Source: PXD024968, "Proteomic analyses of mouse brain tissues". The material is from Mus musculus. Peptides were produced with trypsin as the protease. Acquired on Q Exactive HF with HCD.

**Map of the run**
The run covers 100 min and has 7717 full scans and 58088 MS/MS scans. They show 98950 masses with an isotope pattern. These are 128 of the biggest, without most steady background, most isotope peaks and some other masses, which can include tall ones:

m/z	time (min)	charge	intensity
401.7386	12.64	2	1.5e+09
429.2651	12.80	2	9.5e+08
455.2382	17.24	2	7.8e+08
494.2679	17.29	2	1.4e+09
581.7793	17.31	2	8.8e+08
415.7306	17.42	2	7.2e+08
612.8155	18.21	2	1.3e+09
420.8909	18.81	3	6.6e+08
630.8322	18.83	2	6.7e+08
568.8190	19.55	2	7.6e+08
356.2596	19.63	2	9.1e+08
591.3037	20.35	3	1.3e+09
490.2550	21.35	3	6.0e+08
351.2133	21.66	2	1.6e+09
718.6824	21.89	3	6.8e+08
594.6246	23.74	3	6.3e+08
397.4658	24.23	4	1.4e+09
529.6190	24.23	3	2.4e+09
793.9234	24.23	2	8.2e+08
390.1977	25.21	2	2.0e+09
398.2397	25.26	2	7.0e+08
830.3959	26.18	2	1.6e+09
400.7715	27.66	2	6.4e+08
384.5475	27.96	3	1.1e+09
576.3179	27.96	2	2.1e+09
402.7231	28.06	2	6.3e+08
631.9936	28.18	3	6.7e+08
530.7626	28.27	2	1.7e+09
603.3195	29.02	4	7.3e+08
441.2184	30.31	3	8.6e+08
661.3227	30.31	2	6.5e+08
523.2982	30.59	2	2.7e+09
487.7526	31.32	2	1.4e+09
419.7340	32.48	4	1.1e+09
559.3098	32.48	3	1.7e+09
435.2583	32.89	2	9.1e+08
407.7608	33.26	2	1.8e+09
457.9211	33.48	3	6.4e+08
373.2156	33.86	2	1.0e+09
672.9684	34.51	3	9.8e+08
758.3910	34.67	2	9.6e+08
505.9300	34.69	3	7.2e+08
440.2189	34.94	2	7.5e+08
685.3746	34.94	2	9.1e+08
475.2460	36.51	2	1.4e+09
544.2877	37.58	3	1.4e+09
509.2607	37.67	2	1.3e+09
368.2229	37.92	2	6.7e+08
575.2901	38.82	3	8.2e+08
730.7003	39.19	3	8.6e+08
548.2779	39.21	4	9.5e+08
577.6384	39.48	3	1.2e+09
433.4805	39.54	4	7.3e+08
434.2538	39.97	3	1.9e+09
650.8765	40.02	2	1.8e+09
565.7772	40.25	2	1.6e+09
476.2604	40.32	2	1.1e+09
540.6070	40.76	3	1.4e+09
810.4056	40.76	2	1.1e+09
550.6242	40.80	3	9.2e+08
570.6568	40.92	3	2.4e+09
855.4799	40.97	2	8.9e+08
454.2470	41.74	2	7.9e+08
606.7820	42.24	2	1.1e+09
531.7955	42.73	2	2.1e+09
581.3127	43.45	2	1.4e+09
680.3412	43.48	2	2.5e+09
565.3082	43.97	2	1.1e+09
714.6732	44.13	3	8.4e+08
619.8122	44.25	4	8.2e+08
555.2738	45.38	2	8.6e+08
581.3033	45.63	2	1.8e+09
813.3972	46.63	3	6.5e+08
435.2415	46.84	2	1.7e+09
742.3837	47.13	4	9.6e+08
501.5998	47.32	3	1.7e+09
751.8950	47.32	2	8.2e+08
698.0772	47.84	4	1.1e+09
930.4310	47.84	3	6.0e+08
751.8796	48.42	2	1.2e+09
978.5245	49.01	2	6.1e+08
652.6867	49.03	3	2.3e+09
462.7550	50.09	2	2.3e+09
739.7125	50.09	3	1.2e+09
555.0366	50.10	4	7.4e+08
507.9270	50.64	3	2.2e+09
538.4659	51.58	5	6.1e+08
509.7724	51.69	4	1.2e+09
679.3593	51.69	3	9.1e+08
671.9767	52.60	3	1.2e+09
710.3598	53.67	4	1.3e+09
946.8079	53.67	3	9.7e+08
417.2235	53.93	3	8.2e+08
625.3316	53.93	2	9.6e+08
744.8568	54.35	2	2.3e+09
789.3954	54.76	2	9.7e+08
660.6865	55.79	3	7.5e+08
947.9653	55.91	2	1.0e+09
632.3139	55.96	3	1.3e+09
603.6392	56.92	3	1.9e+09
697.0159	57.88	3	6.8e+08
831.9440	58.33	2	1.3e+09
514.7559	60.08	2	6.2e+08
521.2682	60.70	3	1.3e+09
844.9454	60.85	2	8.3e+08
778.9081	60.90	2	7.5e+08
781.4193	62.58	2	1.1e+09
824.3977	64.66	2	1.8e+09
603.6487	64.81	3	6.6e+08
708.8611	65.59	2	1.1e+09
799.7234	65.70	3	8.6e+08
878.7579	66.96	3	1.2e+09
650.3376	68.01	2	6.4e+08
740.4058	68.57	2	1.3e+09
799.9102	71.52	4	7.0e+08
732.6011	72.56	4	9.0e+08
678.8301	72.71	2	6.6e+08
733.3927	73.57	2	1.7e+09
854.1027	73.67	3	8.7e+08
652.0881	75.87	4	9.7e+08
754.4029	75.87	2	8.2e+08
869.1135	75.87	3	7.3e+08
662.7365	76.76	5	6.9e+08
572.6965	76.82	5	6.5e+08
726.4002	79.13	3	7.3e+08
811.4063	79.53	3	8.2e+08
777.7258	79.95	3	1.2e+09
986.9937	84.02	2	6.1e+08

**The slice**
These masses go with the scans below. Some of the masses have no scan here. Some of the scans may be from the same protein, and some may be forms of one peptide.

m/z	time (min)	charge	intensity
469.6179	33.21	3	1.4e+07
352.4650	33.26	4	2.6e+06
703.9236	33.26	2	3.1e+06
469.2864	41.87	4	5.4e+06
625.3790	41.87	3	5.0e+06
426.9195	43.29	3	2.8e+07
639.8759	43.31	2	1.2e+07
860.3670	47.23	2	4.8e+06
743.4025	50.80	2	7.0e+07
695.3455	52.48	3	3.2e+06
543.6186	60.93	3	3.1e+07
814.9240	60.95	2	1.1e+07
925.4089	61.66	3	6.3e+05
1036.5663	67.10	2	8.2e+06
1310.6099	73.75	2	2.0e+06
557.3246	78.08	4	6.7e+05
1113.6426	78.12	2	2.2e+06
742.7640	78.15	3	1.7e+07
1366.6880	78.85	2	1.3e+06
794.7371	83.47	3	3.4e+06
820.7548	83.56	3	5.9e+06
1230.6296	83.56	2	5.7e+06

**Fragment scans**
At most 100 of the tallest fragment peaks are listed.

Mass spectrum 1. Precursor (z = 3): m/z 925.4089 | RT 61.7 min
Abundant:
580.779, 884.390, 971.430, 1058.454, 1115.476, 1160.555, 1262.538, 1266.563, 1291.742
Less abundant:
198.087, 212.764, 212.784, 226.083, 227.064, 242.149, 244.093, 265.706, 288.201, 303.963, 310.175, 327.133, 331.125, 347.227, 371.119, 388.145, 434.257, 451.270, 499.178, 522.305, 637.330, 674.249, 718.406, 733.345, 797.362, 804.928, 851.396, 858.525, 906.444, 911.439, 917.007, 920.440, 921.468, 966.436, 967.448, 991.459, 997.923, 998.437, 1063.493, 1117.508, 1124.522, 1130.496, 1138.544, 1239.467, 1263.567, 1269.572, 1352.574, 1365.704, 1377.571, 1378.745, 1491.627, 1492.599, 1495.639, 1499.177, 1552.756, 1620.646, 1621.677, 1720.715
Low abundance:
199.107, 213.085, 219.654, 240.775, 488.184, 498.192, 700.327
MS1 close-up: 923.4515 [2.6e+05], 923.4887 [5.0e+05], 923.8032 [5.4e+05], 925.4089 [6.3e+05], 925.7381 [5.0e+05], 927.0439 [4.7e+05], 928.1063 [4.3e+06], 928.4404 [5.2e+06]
Candidate: QDSGQYTFKVENDFGSSSC[Carbamidomethyl]DAYLR
Conf.: 99%
What each peak is:
1115.48 y(10)
884.39 y(7)
971.43 y(8)
1266.56 b(11)-NH3
1262.54 y(11)
1058.45 y(9)
797.36 y(6)
522.31 y(4)
1620.65 y(14)
637.33 y(5)
499.18 b(5)-NH3
1491.63 y(13)
1377.57 y(12)
1495.64 b(13)-NH3
331.13 b(3)
451.27 y(3)
244.09 b(2)
388.15 b(4)
371.12 b(4)-NH3
226.08 b(2)-H2O
288.20 y(2)
227.06 b(2)-NH3
498.19 b(5)-H2O

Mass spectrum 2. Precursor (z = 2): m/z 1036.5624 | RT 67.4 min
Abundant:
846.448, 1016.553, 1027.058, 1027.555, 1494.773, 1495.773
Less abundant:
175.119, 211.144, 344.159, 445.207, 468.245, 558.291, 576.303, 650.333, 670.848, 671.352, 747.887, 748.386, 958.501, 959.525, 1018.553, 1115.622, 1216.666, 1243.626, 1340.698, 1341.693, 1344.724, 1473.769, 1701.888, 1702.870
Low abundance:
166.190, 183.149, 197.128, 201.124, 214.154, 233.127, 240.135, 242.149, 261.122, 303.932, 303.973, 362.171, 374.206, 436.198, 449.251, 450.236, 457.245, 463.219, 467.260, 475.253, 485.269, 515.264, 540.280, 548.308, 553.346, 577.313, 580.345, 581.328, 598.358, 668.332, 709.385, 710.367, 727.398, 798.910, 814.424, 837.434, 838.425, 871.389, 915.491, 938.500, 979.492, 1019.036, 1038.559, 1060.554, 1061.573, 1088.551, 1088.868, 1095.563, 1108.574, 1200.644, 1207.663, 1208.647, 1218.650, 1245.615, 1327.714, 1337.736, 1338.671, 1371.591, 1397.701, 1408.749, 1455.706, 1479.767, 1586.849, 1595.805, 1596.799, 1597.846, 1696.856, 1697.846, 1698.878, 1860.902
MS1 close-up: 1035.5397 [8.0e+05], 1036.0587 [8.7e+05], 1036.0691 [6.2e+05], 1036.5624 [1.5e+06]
Candidate: QLKDIEQTVGLPVTLTC[Carbamidomethyl]R as its M+1 isotope
Conf.: 99%
What each peak is:
846.45 y(7)
1016.55 y(9)
1027.56 precursor-NH3++
1027.06 precursor-H2O++
1473.77 y(13)
1216.67 y(11)
1115.62 y(10)
1344.72 y(12)
959.53 y(8)
468.25 b(4)-NH3
1701.89 y(15)
211.14 LP internal
650.33 y(5)
175.12 y(1)
1586.85 y(14)
915.49 y(16)++
1207.66 b(11)-H2O
467.26 b(4)-H2O
1327.71 y(12)-NH3
436.20 y(3)
1208.65 b(11)-NH3
710.37 b(6)-NH3
197.13 PV internal
485.27 b(4)
598.36 b(5)
581.33 b(5)-NH3
580.35 b(5)-H2O
201.12 TV internal
183.15 LP-CO internal
938.50 b(8)-H2O
214.15 a(2)
242.15 b(2)
709.39 b(6)-H2O
838.43 b(7)-NH3
1095.56 b(10)-NH3
727.40 b(6)

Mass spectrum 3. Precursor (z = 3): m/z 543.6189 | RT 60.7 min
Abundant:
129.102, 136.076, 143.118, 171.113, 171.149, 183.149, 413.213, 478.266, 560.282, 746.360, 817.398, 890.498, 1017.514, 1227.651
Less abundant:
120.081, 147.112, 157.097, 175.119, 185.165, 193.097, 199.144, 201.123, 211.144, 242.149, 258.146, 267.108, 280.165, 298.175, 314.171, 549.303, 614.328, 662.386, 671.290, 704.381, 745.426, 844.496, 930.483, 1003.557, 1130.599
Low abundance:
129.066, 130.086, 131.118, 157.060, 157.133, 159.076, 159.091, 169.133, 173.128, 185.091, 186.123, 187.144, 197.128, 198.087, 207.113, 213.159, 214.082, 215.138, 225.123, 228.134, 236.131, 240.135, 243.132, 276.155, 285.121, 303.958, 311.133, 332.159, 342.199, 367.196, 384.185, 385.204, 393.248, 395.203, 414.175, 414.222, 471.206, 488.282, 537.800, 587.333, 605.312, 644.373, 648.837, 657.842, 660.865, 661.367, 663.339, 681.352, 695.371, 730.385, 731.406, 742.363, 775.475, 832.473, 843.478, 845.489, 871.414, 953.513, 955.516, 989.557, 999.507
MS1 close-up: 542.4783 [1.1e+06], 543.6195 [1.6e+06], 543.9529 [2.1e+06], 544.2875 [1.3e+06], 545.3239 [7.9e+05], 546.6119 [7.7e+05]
Candidate: VAGSSPISIAWFHEK
Conf.: 99%
What each peak is:
1017.51 y(8)
817.40 y(6)
143.12 a(2)
129.10 y(1)-H2O
183.15 PI-CO internal
746.36 y(5)
413.21 y(3)
171.11 b(2)
560.28 y(4)
1227.65 y(10)
930.48 y(7)
120.08 immonium F
614.33 y(10)++
298.18 SPI internal
280.17 SPI-H2O internal
267.11 HE internal
211.14 PI internal
147.11 y(1)
1130.60 y(9)
201.12 IS internal
258.15 y(2)-H2O
157.10 SP-CO internal
159.09 immonium W
173.13 IS-CO internal
384.19 b(5)-H2O
276.16 y(2)
130.09 y(1)-NH3
228.13 b(3)
185.09 SP internal
129.07 AG internal
207.11 y(3)++
657.84 y(11)++
681.35 b(8)-H2O
414.18 FHE internal
999.51 y(8)-H2O
395.20 y(3)-H2O
648.84 y(11)-H2O++

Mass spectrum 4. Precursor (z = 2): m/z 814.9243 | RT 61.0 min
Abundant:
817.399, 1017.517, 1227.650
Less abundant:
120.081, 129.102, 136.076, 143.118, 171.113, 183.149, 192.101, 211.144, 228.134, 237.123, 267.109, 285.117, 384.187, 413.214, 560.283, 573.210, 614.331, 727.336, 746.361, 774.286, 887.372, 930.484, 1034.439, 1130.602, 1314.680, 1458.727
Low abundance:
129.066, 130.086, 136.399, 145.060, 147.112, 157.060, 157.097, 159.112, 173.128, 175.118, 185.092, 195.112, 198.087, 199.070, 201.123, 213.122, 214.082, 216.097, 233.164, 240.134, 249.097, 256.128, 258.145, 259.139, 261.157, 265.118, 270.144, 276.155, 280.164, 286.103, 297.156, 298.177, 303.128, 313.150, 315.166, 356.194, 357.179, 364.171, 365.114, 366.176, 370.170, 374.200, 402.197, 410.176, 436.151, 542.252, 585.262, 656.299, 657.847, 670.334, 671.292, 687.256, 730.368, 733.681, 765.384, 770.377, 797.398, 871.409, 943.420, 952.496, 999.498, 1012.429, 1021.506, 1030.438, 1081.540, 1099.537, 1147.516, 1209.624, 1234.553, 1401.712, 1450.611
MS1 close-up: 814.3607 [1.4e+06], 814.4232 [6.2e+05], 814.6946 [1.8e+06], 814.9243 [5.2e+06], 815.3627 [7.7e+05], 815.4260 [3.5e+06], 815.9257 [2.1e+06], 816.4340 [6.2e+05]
The same neutral mass as scan 3, in a different charge state and at about the same time. The peaks in common include scan 3's y(5), y(6), y(7), y(8), y(9), y(10), y(10)++ and y(11)++.
Candidate: VAGSSPISIAWFHEK
Conf.: 99%
What each peak is:
1227.65 y(10)
1017.52 y(8)
817.40 y(6)
171.11 b(2)
746.36 y(5)
560.28 y(4)
413.21 y(3)
614.33 y(10)++
120.08 immonium F
930.48 y(7)
143.12 a(2)
228.13 b(3)
183.15 PI-CO internal
1314.68 y(11)
129.10 y(1)-H2O
267.11 HE internal
1458.73 y(13)
1130.60 y(9)
384.19 b(5)-H2O
211.14 PI internal
298.18 SPI internal
297.16 b(4)-H2O
258.15 y(2)-H2O
276.16 y(2)
657.85 y(11)++
198.09 AGS-H2O internal
185.09 SP internal
216.10 AGS internal
147.11 y(1)
374.20 a(5)
765.38 y(14)++
280.16 SPI-H2O internal
402.20 b(5)
1401.71 y(12)
315.17 b(4)
1209.62 y(10)-H2O
130.09 y(1)-NH3
157.10 SP-CO internal
303.13 AGSS internal
173.13 IS-CO internal
201.12 IS internal
129.07 AG internal
542.25 AWFH internal
145.06 GS internal
249.10 HE-H2O internal
999.50 y(8)-H2O

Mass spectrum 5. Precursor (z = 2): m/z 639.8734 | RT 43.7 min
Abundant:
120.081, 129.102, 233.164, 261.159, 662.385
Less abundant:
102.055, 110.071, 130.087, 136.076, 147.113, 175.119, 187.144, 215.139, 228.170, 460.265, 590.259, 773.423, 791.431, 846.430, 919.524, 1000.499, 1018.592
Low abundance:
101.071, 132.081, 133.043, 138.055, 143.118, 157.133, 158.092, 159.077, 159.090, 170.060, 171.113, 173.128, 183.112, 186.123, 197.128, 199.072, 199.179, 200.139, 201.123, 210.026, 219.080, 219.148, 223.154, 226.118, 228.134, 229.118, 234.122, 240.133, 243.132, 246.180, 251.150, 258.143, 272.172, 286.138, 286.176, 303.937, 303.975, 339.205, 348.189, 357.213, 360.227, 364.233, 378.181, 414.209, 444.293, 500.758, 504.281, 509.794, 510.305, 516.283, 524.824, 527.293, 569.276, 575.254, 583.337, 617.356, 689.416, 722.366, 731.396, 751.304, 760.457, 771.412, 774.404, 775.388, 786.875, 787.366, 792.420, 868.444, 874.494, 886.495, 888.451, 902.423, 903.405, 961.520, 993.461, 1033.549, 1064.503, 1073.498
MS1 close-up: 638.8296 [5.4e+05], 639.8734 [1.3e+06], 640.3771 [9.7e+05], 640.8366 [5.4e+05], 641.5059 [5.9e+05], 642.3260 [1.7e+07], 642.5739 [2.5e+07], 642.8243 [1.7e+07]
Candidate: LFVKEPATFVK
Conf.: 99%
What each peak is:
129.10 y(1)-H2O
261.16 b(2)
120.08 immonium F
662.39 y(6)
233.16 a(2)
919.52 y(8)
147.11 y(1)
791.43 y(7)
130.09 y(1)-NH3
1018.59 y(9)
773.42 y(7)-H2O
102.06 immonium E
228.17 y(2)-H2O
460.27 y(8)++
246.18 y(2)
509.79 y(9)++
583.34 y(10)++
357.21 VKE internal
886.50 b(8)
348.19 TFV internal
504.28 FVKE internal
339.21 VKE-H2O internal
516.28 PATFV internal
360.23 b(3)
774.40 y(7)-NH3

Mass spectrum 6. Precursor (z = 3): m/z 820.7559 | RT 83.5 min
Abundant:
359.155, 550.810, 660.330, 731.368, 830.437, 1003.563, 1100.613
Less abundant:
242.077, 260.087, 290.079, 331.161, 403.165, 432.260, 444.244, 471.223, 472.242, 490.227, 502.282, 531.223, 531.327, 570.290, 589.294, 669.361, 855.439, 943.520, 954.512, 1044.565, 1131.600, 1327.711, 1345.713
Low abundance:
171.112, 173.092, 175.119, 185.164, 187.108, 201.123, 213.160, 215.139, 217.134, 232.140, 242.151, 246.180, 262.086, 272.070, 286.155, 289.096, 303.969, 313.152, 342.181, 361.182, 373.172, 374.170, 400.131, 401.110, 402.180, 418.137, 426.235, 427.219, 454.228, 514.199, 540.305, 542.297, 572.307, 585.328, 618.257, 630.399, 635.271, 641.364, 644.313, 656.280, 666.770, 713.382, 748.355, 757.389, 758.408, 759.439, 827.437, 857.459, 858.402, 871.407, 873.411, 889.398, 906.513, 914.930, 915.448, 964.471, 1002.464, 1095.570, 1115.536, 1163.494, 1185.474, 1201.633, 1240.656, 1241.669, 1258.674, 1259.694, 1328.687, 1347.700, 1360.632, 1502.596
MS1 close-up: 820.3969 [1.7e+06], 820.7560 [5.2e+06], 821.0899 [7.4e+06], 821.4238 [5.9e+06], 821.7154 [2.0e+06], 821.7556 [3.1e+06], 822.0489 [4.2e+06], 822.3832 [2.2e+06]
Candidate: GSDVILQC[Carbamidomethyl]EISGTPPFEVVWVK
Conf.: 99%
What each peak is:
550.81 y(9)++
1100.61 y(9)
1003.56 y(8)
359.16 b(4)
331.16 a(4)
260.09 b(3)
472.24 b(5)
669.36 PPFEVV internal
242.08 b(3)-H2O
502.28 y(8)++
432.26 y(3)
570.29 PPFEV internal
1345.71 y(12)
1327.71 y(12)-H2O
290.08 C[Carbamidomethyl]E internal
531.22 LQC[Carbamidomethyl]E internal
444.24 a(5)
471.22 PPFE internal
403.17 C[Carbamidomethyl]EI internal
531.33 y(4)
242.15 LQ internal
1002.46 b(9)
906.51 y(7)
585.33 b(6)
418.14 QC[Carbamidomethyl]E internal
759.44 y(6)
1258.67 y(11)
1328.69 y(12)-NH3
572.31 PFEVV internal
454.23 b(5)-H2O
246.18 y(2)
630.40 y(5)
374.17 PFE internal
713.38 b(7)
1241.67 y(11)-NH3
1240.66 y(11)-H2O
185.16 VI-CO internal
402.18 LQC[Carbamidomethyl] internal
272.07 C[Carbamidomethyl]E-H2O internal
262.09 C[Carbamidomethyl]E-CO internal
289.10 QC[Carbamidomethyl] internal
1115.54 b(10)
286.16 VW internal
1360.63 b(13)
873.41 b(8)
542.30 y(9)-NH3++
213.16 VI internal
342.18 PPF internal
201.12 IS internal
400.13 QC[Carbamidomethyl]E-H2O internal

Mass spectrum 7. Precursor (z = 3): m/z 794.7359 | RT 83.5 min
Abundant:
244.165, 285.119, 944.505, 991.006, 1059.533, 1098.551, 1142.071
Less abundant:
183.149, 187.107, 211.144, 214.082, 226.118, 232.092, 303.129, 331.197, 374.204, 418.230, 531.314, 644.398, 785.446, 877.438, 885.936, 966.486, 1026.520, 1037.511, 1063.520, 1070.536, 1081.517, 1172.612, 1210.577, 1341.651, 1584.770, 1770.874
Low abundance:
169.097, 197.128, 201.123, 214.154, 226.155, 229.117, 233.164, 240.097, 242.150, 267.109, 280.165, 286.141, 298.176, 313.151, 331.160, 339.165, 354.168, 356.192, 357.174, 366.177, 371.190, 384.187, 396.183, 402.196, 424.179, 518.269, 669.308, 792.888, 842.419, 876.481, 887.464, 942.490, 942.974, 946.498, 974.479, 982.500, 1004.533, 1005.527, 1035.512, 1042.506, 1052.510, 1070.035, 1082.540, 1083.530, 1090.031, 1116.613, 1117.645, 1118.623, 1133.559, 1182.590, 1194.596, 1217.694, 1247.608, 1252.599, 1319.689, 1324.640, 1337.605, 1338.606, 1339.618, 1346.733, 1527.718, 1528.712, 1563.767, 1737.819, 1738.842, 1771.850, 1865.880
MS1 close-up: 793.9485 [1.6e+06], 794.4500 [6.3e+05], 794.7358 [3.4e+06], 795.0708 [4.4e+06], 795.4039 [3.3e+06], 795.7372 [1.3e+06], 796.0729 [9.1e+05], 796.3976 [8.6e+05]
Candidate: no peptide assigned

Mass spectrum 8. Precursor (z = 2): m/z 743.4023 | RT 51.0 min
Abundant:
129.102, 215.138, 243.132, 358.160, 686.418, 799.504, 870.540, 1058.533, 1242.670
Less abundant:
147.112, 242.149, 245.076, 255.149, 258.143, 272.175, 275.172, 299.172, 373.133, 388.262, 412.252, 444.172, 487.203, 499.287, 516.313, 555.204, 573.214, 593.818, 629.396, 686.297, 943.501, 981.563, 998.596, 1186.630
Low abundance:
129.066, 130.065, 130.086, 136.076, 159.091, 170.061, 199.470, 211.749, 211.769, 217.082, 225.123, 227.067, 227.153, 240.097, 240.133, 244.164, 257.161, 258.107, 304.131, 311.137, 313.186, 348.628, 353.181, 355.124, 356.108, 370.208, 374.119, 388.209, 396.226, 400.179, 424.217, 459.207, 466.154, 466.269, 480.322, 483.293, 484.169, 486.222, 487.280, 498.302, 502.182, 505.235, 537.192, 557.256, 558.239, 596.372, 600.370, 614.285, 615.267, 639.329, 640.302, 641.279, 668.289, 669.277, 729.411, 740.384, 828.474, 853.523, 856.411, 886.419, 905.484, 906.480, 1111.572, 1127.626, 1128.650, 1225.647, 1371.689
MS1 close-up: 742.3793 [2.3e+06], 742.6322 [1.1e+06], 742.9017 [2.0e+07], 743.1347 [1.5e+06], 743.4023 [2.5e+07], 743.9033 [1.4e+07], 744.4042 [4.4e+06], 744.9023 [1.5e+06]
Candidate: WLKDDVELVSGPK
Conf.: 99%
What each peak is:
129.10 y(1)-H2O
1058.53 y(10)
1186.63 y(11)
272.18 a(2)
593.82 y(11)++
147.11 y(1)
943.50 y(9)
729.41 y(7)
130.09 y(1)-NH3
159.09 immonium W
370.21 y(4)-H2O
828.47 y(8)
244.16 y(2)
886.42 b(7)
487.28 y(5)
600.37 y(6)
640.30 b(5)-H2O
Likely also present: IEDEQAIGIQLQK, 2+, precursor 742.90. Ions: b(2) 243.13, y(2) 275.17, b(3) 358.16, b(4) 487.20, y(4) 516.31, y(5) 629.40, b(6) 686.30, y(6) 686.42, y(7) 799.50, y(8) 870.54, y(9) 998.60, y(11) 1242.67

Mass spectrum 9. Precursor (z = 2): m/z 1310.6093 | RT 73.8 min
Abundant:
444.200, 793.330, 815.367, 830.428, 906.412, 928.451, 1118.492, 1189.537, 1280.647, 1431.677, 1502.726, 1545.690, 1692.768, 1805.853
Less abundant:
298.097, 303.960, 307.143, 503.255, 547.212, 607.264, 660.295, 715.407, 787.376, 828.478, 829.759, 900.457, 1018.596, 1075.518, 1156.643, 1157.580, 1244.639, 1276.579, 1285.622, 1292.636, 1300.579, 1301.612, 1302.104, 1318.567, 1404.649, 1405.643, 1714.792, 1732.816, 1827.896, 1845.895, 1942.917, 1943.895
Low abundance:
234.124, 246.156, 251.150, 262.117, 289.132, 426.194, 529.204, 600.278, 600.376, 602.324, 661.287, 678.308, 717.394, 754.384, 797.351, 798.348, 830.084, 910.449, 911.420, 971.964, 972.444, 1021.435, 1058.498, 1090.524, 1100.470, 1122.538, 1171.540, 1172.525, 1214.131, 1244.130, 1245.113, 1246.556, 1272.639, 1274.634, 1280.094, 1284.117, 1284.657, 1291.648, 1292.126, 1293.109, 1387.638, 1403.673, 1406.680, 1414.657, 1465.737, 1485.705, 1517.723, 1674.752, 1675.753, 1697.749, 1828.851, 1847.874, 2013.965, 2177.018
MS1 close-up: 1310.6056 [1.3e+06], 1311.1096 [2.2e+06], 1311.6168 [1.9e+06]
Candidate: NFDTSLHIFNLEAPDIGEYHC[Carbamidomethyl]K
Conf.: 99%
What each peak is:
1118.49 y(9)
1692.77 y(14)
815.37 b(7)
1189.54 y(10)
906.41 y(7)
928.45 b(8)
1431.68 b(12)
1502.73 b(13)
793.33 y(6)
1805.85 y(15)
444.20 y(3)
1545.69 y(13)
1318.57 y(11)
1302.10 precursor-NH3++
307.14 y(2)
607.26 y(4)
1075.52 b(9)
1942.92 y(16)
1714.79 b(15)
787.38 a(7)
1827.90 b(16)
660.30 b(6)-H2O
900.46 a(8)
1301.61 precursor-H2O++
1285.62 b(11)-NH3
547.21 b(5)-H2O
298.10 HC[Carbamidomethyl] internal
1414.66 b(12)-NH3
1172.53 b(10)-NH3
798.35 b(7)-NH3
1100.47 y(9)-H2O
2177.02 b(19)
911.42 b(8)-NH3
661.29 b(6)-NH3
1485.71 b(13)-NH3
1122.54 y(19)++
2013.97 b(18)
1675.75 y(14)-NH3
971.96 y(16)++
262.12 b(2)
678.31 b(6)
797.35 b(7)-H2O
1674.75 y(14)-H2O
910.45 b(8)-H2O
251.15 LH internal
1058.50 b(9)-NH3
1021.44 y(8)
1171.54 b(10)-H2O
289.13 y(2)-H2O
426.19 y(3)-H2O
234.12 a(2)

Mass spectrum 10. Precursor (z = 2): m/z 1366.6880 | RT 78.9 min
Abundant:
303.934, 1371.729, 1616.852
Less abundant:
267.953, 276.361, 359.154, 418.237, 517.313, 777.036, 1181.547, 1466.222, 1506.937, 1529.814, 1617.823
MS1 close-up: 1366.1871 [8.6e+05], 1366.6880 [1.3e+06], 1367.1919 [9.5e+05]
Candidate: GSDVILQC[Carbamidomethyl]EISGTPPFEVVWVKDR as its M+1 isotope
Conf.: 80%
Next best: GSDVILQ[Deamidated]C[Carbamidomethyl]EISGTPPFEVVWVKDR - 5%
The extra dalton could be deamidation or an isotope peak.
What each peak is, taking the likeliest candidate:
1371.73 y(11)
1616.85 y(14)
359.15 b(4)
418.24 y(3)
517.31 y(4)
1529.81 y(13)

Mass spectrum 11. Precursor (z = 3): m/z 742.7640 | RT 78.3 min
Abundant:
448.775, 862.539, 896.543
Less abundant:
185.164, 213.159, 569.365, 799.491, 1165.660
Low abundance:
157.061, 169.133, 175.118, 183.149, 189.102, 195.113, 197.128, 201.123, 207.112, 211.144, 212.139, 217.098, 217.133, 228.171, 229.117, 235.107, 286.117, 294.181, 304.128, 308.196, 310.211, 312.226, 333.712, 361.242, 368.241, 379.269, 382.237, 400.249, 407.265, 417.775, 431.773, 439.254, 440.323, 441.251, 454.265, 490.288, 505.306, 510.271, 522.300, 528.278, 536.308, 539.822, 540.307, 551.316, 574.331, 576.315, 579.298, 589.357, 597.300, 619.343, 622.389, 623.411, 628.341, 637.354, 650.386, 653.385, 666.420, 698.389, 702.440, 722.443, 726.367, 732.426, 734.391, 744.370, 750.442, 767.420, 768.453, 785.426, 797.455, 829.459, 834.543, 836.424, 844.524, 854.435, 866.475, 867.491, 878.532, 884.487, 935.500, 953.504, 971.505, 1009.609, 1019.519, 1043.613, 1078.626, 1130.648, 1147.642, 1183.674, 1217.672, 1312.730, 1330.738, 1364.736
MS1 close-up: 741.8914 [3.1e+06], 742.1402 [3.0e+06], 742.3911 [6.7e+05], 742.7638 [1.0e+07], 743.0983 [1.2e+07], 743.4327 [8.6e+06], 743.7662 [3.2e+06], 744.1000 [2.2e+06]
Candidate: VIVKEPPVFSSFPPIVETLK
Conf.: 99%
What each peak is:
896.54 y(8)
448.78 y(8)++
862.54 b(8)
799.49 y(7)
185.16 a(2)
213.16 b(2)
1165.66 b(11)-H2O
569.37 b(5)
536.31 PPIVE internal
1043.61 y(9)
400.25 y(7)++
666.42 b(6)
407.27 PPIV internal
589.36 y(5)
382.24 b(7)++
1009.61 b(9)
637.35 PPIVET internal
1130.65 y(10)
308.20 PPI internal
1217.67 y(11)
878.53 y(8)-H2O
1330.74 b(12)
490.29 y(4)
505.31 b(9)++
1183.67 b(11)
361.24 y(3)
431.77 b(8)++
539.82 b(10)-H2O++
312.23 b(3)
228.17 VK internal
217.10 FS-H2O internal
540.31 b(10)-NH3++
702.44 y(6)
528.28 PPVFS internal
441.25 PPVF internal
333.71 b(6)++
294.18 PPV internal
183.15 PI-CO internal
207.11 FS-CO internal
169.13 PV-CO internal
211.14 PI internal
439.25 PIVE internal
1078.63 b(10)-H2O
1364.74 y(12)
235.11 FS internal
440.32 b(4)
201.12 VE-CO internal
454.27 VKEP internal
829.46 y(15)++
1312.73 b(12)-H2O
834.54 a(8)
844.52 b(8)-H2O
229.12 VE internal
310.21 PIV internal
195.11 PP internal
653.39 PIVETL internal
197.13 PV internal

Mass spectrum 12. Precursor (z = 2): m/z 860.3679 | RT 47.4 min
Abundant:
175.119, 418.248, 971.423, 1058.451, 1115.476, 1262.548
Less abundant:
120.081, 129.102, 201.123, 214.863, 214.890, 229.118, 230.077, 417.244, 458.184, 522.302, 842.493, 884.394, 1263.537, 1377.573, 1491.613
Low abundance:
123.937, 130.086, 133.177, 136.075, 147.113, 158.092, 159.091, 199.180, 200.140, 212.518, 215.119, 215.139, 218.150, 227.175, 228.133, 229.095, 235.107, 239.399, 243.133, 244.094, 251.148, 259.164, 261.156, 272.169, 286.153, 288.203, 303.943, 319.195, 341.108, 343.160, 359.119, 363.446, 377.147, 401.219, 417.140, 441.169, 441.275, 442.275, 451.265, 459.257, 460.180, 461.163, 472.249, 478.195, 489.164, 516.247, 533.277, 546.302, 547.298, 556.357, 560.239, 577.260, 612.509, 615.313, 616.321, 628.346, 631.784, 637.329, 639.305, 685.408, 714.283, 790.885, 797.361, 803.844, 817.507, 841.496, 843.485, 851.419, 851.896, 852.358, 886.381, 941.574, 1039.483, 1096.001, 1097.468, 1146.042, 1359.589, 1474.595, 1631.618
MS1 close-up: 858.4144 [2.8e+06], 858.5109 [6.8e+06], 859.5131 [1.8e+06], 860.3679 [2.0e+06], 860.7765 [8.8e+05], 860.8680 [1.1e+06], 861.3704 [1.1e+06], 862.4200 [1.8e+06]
Relative to scan 1, the neutral mass is about 1054.48 Da lighter. Recurring here: scan 1's y(6), y(7), y(8), y(9), y(10), y(11), y(12) and y(13).
Candidate: VENDFGSSSC[Carbamidomethyl]DAYLR
Conf.: 99%
What each peak is:
1115.48 y(10)
175.12 y(1)
971.42 y(8)
1262.55 y(11)
1058.45 y(9)
229.12 b(2)
201.12 a(2)
884.39 y(7)
522.30 y(4)
1491.61 y(13)
1377.57 y(12)
458.18 b(4)
120.08 immonium F
230.08 ND internal
797.36 y(6)
451.27 y(3)
377.15 NDF internal
1097.47 y(10)-H2O
288.20 y(2)
359.12 END internal
341.11 END-H2O internal
343.16 b(3)
136.08 immonium Y
637.33 y(5)
1474.60 y(13)-NH3
244.09 EN internal
158.09 y(1)-NH3
235.11 AY internal

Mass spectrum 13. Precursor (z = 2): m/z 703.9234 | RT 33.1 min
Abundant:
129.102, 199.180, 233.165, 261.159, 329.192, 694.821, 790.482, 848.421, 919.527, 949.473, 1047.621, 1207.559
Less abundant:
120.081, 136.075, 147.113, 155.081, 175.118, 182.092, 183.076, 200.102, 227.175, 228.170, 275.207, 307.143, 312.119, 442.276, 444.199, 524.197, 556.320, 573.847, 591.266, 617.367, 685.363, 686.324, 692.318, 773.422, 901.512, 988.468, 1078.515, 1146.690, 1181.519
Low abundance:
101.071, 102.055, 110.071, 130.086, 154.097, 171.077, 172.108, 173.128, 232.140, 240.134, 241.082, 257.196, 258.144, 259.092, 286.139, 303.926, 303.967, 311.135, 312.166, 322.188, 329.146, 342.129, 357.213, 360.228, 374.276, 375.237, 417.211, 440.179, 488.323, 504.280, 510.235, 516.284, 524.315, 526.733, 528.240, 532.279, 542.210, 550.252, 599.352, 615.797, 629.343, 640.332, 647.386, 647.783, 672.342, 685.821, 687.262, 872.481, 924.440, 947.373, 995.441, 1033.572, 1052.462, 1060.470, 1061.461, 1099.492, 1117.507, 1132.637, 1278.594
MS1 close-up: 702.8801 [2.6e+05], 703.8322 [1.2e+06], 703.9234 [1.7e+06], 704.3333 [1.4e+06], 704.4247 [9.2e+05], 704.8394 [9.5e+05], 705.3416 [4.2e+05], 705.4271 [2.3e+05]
Compared with scan 5, the neutral mass is about 128.10 Da heavier. The peaks in common include scan 5's b(2), b(3) and y(1). Shifted by that mass, divided by the ion's charge: that scan's y(2) to 374.28 (y(3) here), y(6) to 790.48 (y(7) here), y(7) to 919.53 (y(8) here), y(8) to 1047.62 (y(9) here), y(8)++ to 524.32 (y(9)++ here).
Candidate: LFVKEPATFVKK
Conf.: 99%
What each peak is:
129.10 y(1)-H2O
790.48 y(7)
261.16 b(2)
233.17 a(2)
919.53 y(8)
1047.62 y(9)
617.37 b(5)
120.08 immonium F
1146.69 y(10)
275.21 y(2)
147.11 y(1)
901.51 y(8)-H2O
573.85 y(10)++
102.06 immonium E
524.32 y(9)++
647.39 y(11)++
360.23 b(3)
599.35 b(5)-H2O
130.09 y(1)-NH3
357.21 VKE internal
516.28 PATFV internal
1132.64 b(10)
504.28 FVKE internal
417.21 PATF internal
257.20 y(2)-H2O
375.24 FVK internal
374.28 y(3)
488.32 b(4)
1033.57 b(9)

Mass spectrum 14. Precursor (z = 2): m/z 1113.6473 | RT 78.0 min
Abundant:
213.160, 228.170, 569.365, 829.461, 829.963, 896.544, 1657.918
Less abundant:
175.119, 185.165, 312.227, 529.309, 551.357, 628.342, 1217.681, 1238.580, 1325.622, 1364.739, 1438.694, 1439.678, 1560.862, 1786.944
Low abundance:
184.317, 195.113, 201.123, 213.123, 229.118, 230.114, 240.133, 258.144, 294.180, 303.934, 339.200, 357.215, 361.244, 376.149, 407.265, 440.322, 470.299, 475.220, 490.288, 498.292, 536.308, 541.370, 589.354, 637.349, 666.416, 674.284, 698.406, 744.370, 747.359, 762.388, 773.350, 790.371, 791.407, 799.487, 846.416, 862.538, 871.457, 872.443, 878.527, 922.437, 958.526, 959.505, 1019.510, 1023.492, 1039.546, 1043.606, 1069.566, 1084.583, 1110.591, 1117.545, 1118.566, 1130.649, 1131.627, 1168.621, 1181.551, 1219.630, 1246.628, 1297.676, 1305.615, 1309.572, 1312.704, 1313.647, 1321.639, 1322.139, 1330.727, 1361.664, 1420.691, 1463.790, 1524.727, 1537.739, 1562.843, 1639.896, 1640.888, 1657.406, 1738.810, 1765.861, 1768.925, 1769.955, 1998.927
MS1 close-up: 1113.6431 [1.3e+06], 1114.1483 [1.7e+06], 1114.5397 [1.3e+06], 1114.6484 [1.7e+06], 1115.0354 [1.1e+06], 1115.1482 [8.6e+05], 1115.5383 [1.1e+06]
Same neutral mass as scan 11, in a different charge state and at about the same time. The peaks in common include that scan's y(5), y(7), y(8), y(9), y(10), y(11), y(12) and y(15)++.
Candidate: VIVKEPPVFSSFPPIVETLK
Conf.: 99%
What each peak is:
1657.92 y(15)
569.37 b(5)
896.54 y(8)
829.96 y(15)++ isotope
829.46 y(15)++
228.17 VK internal
213.16 b(2)
551.36 b(5)-H2O
1560.86 y(14)
312.23 b(3)
1217.68 y(11)
185.17 a(2)
1364.74 y(12)
1786.94 y(16)
440.32 b(4)
357.22 VKE internal
240.13 KE-H2O internal
339.20 VKE-H2O internal
1330.73 b(12)
1130.65 y(10)
1640.89 y(15)-NH3
1043.61 y(9)
541.37 a(5)
361.24 y(3)
490.29 y(4)
195.11 PP internal
1639.90 y(15)-H2O
589.35 y(5)
258.14 KE internal
536.31 PPIVE internal
666.42 b(6)
470.30 IVKE internal
407.27 PPIV internal
799.49 y(7)
637.35 PPIVET internal
294.18 PPV internal
878.53 y(8)-H2O
862.54 b(8)
Likely also present: DLYANNVLSGGTTMYPGIADR, 2+, precursor 1114.53. Ions: y(1) 175.12, b(2) 229.12, y(6) 628.34, b(7) 790.37, y(7) 791.41, y(8) 922.44, y(9) 1023.49, y(11) 1181.55, y(12) 1238.58, y(14) 1438.69

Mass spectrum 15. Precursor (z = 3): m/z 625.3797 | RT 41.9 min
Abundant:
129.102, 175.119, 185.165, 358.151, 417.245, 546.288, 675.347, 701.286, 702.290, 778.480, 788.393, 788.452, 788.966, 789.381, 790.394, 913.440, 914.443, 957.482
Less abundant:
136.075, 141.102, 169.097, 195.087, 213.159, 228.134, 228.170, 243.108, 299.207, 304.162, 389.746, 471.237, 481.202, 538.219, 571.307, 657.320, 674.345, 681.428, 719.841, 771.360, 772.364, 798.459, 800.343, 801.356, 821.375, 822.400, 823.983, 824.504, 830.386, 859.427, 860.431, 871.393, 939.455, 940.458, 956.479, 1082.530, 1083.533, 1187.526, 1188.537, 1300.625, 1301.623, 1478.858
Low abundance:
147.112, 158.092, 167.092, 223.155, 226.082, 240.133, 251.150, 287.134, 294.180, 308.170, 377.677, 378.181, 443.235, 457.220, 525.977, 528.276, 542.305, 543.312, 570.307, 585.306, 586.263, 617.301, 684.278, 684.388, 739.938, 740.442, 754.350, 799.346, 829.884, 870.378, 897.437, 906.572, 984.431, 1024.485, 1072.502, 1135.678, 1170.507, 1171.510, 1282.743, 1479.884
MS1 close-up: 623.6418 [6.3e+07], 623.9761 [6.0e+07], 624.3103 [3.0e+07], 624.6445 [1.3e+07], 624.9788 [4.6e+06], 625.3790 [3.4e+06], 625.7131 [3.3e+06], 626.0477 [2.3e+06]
Candidate: VKAPPVFTQKPPPVGALK
Conf.: 90%
What each peak is:
129.10 y(1)-H2O
778.48 y(8)
228.17 b(2)
823.98 y(16)++
141.10 b(3)-H2O++
1478.86 y(14)
389.75 y(8)++
681.43 y(7)
299.21 b(3)
906.57 y(9)
740.44 y(14)++ isotope
147.11 y(1)
739.94 y(14)++
1135.68 y(11)
1282.74 y(12)
525.98 y(15)+++

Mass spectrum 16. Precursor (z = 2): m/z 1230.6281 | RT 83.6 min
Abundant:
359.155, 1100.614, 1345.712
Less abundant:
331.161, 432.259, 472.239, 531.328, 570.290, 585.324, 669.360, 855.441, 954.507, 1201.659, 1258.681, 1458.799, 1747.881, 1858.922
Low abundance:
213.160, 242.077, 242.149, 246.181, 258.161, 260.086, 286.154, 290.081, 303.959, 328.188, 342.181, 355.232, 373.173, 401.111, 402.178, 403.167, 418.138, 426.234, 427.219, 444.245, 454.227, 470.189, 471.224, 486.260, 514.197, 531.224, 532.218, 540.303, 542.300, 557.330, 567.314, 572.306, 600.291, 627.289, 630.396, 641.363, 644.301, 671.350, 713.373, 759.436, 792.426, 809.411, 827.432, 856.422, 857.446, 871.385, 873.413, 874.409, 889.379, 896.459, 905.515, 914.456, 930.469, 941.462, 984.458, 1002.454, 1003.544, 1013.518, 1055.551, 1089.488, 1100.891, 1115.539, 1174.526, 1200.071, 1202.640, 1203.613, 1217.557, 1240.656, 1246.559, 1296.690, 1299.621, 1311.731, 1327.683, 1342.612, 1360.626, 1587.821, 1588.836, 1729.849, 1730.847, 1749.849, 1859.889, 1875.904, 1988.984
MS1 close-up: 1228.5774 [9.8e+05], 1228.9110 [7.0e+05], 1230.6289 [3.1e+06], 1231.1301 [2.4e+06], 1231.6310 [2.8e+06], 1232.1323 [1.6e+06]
Same neutral mass as scan 6, at another charge and at about the same time. Recurring here: scan 6's y(2), y(3), y(4), y(5), y(6), y(9), y(11) and y(12).
Candidate: GSDVILQC[Carbamidomethyl]EISGTPPFEVVWVK
Conf.: 99%
What each peak is:
1100.61 y(9)
1345.71 y(12)
359.16 b(4)
669.36 PPFEVV internal
1258.68 y(11)
432.26 y(3)
472.24 b(5)
1747.88 y(15)
531.33 y(4)
570.29 PPFEV internal
1458.80 y(13)
585.32 b(6)
331.16 a(4)
1201.66 y(10)
1858.92 y(16)-NH3
444.25 a(5)
260.09 b(3)
246.18 y(2)
1588.84 y(14) isotope
531.22 LQC[Carbamidomethyl]E internal
471.22 PPFE internal
1587.82 y(14)
454.23 b(5)-H2O
630.40 y(5)
1875.90 y(16)
1002.45 b(9)
713.37 b(7)
403.17 C[Carbamidomethyl]EI internal
1730.85 y(15)-NH3
557.33 a(6)
286.15 VW internal
759.44 y(6)
290.08 C[Carbamidomethyl]E internal
1360.63 b(13)
242.15 LQ internal
873.41 b(8)
418.14 QC[Carbamidomethyl]E internal
328.19 DVI internal
1115.54 b(10)
1729.85 y(15)-H2O
572.31 PFEVV internal
1342.61 b(13)-H2O
258.16 VW-CO internal
567.31 b(6)-H2O
1240.66 y(11)-H2O
342.18 PPF internal
213.16 VI internal
242.08 b(3)-H2O
402.18 LQC[Carbamidomethyl] internal
355.23 ILQ internal

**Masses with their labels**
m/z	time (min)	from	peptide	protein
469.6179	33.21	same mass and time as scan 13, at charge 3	LFVKEPATFVKK	Ttn
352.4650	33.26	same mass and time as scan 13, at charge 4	LFVKEPATFVKK	Ttn
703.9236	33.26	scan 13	LFVKEPATFVKK	Ttn
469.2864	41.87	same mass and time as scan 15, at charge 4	VKAPPVFTQKPPPVGALK	Ttn
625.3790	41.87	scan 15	VKAPPVFTQKPPPVGALK	Ttn
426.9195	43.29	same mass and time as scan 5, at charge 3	LFVKEPATFVK	Ttn
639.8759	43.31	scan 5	LFVKEPATFVK	Ttn
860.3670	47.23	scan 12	VENDFGSSSC[Carbamidomethyl]DAYLR	Ttn
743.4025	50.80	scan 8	WLKDDVELVSGPK	Ttn
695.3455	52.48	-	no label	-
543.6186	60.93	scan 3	VAGSSPISIAWFHEK	Ttn
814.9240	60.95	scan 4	VAGSSPISIAWFHEK	Ttn
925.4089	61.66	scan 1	QDSGQYTFKVENDFGSSSC[Carbamidomethyl]DAYLR	Ttn
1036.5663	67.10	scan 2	QLKDIEQTVGLPVTLTC[Carbamidomethyl]R as its M+1 isotope	Ttn
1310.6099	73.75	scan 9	NFDTSLHIFNLEAPDIGEYHC[Carbamidomethyl]K	Ttn
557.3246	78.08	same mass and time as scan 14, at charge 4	VIVKEPPVFSSFPPIVETLK	Ttn
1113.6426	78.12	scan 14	VIVKEPPVFSSFPPIVETLK	Ttn
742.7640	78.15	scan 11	VIVKEPPVFSSFPPIVETLK	Ttn
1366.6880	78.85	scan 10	GSDVILQC[Carbamidomethyl]EISGTPPFEVVWVKDR as its M+1 isotope (uncertain)	Ttn
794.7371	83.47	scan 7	no label	-
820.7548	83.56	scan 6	GSDVILQC[Carbamidomethyl]EISGTPPFEVVWVK	Ttn
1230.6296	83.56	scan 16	GSDVILQC[Carbamidomethyl]EISGTPPFEVVWVK	Ttn

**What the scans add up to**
- Scans 1, 2, 3, 4, 5, 6, 8, 9, 10, 11, 12, 13, 14, 15 and 16: 12 peptides of Titin (Ttn, A2ASS6). These scans cover residues 6094-6117, 6251-6263, 6399-6418, 6711-6725, 6868-6879, 7068-7085, 7342-7383 and 7398-7419 of its 35213 residues.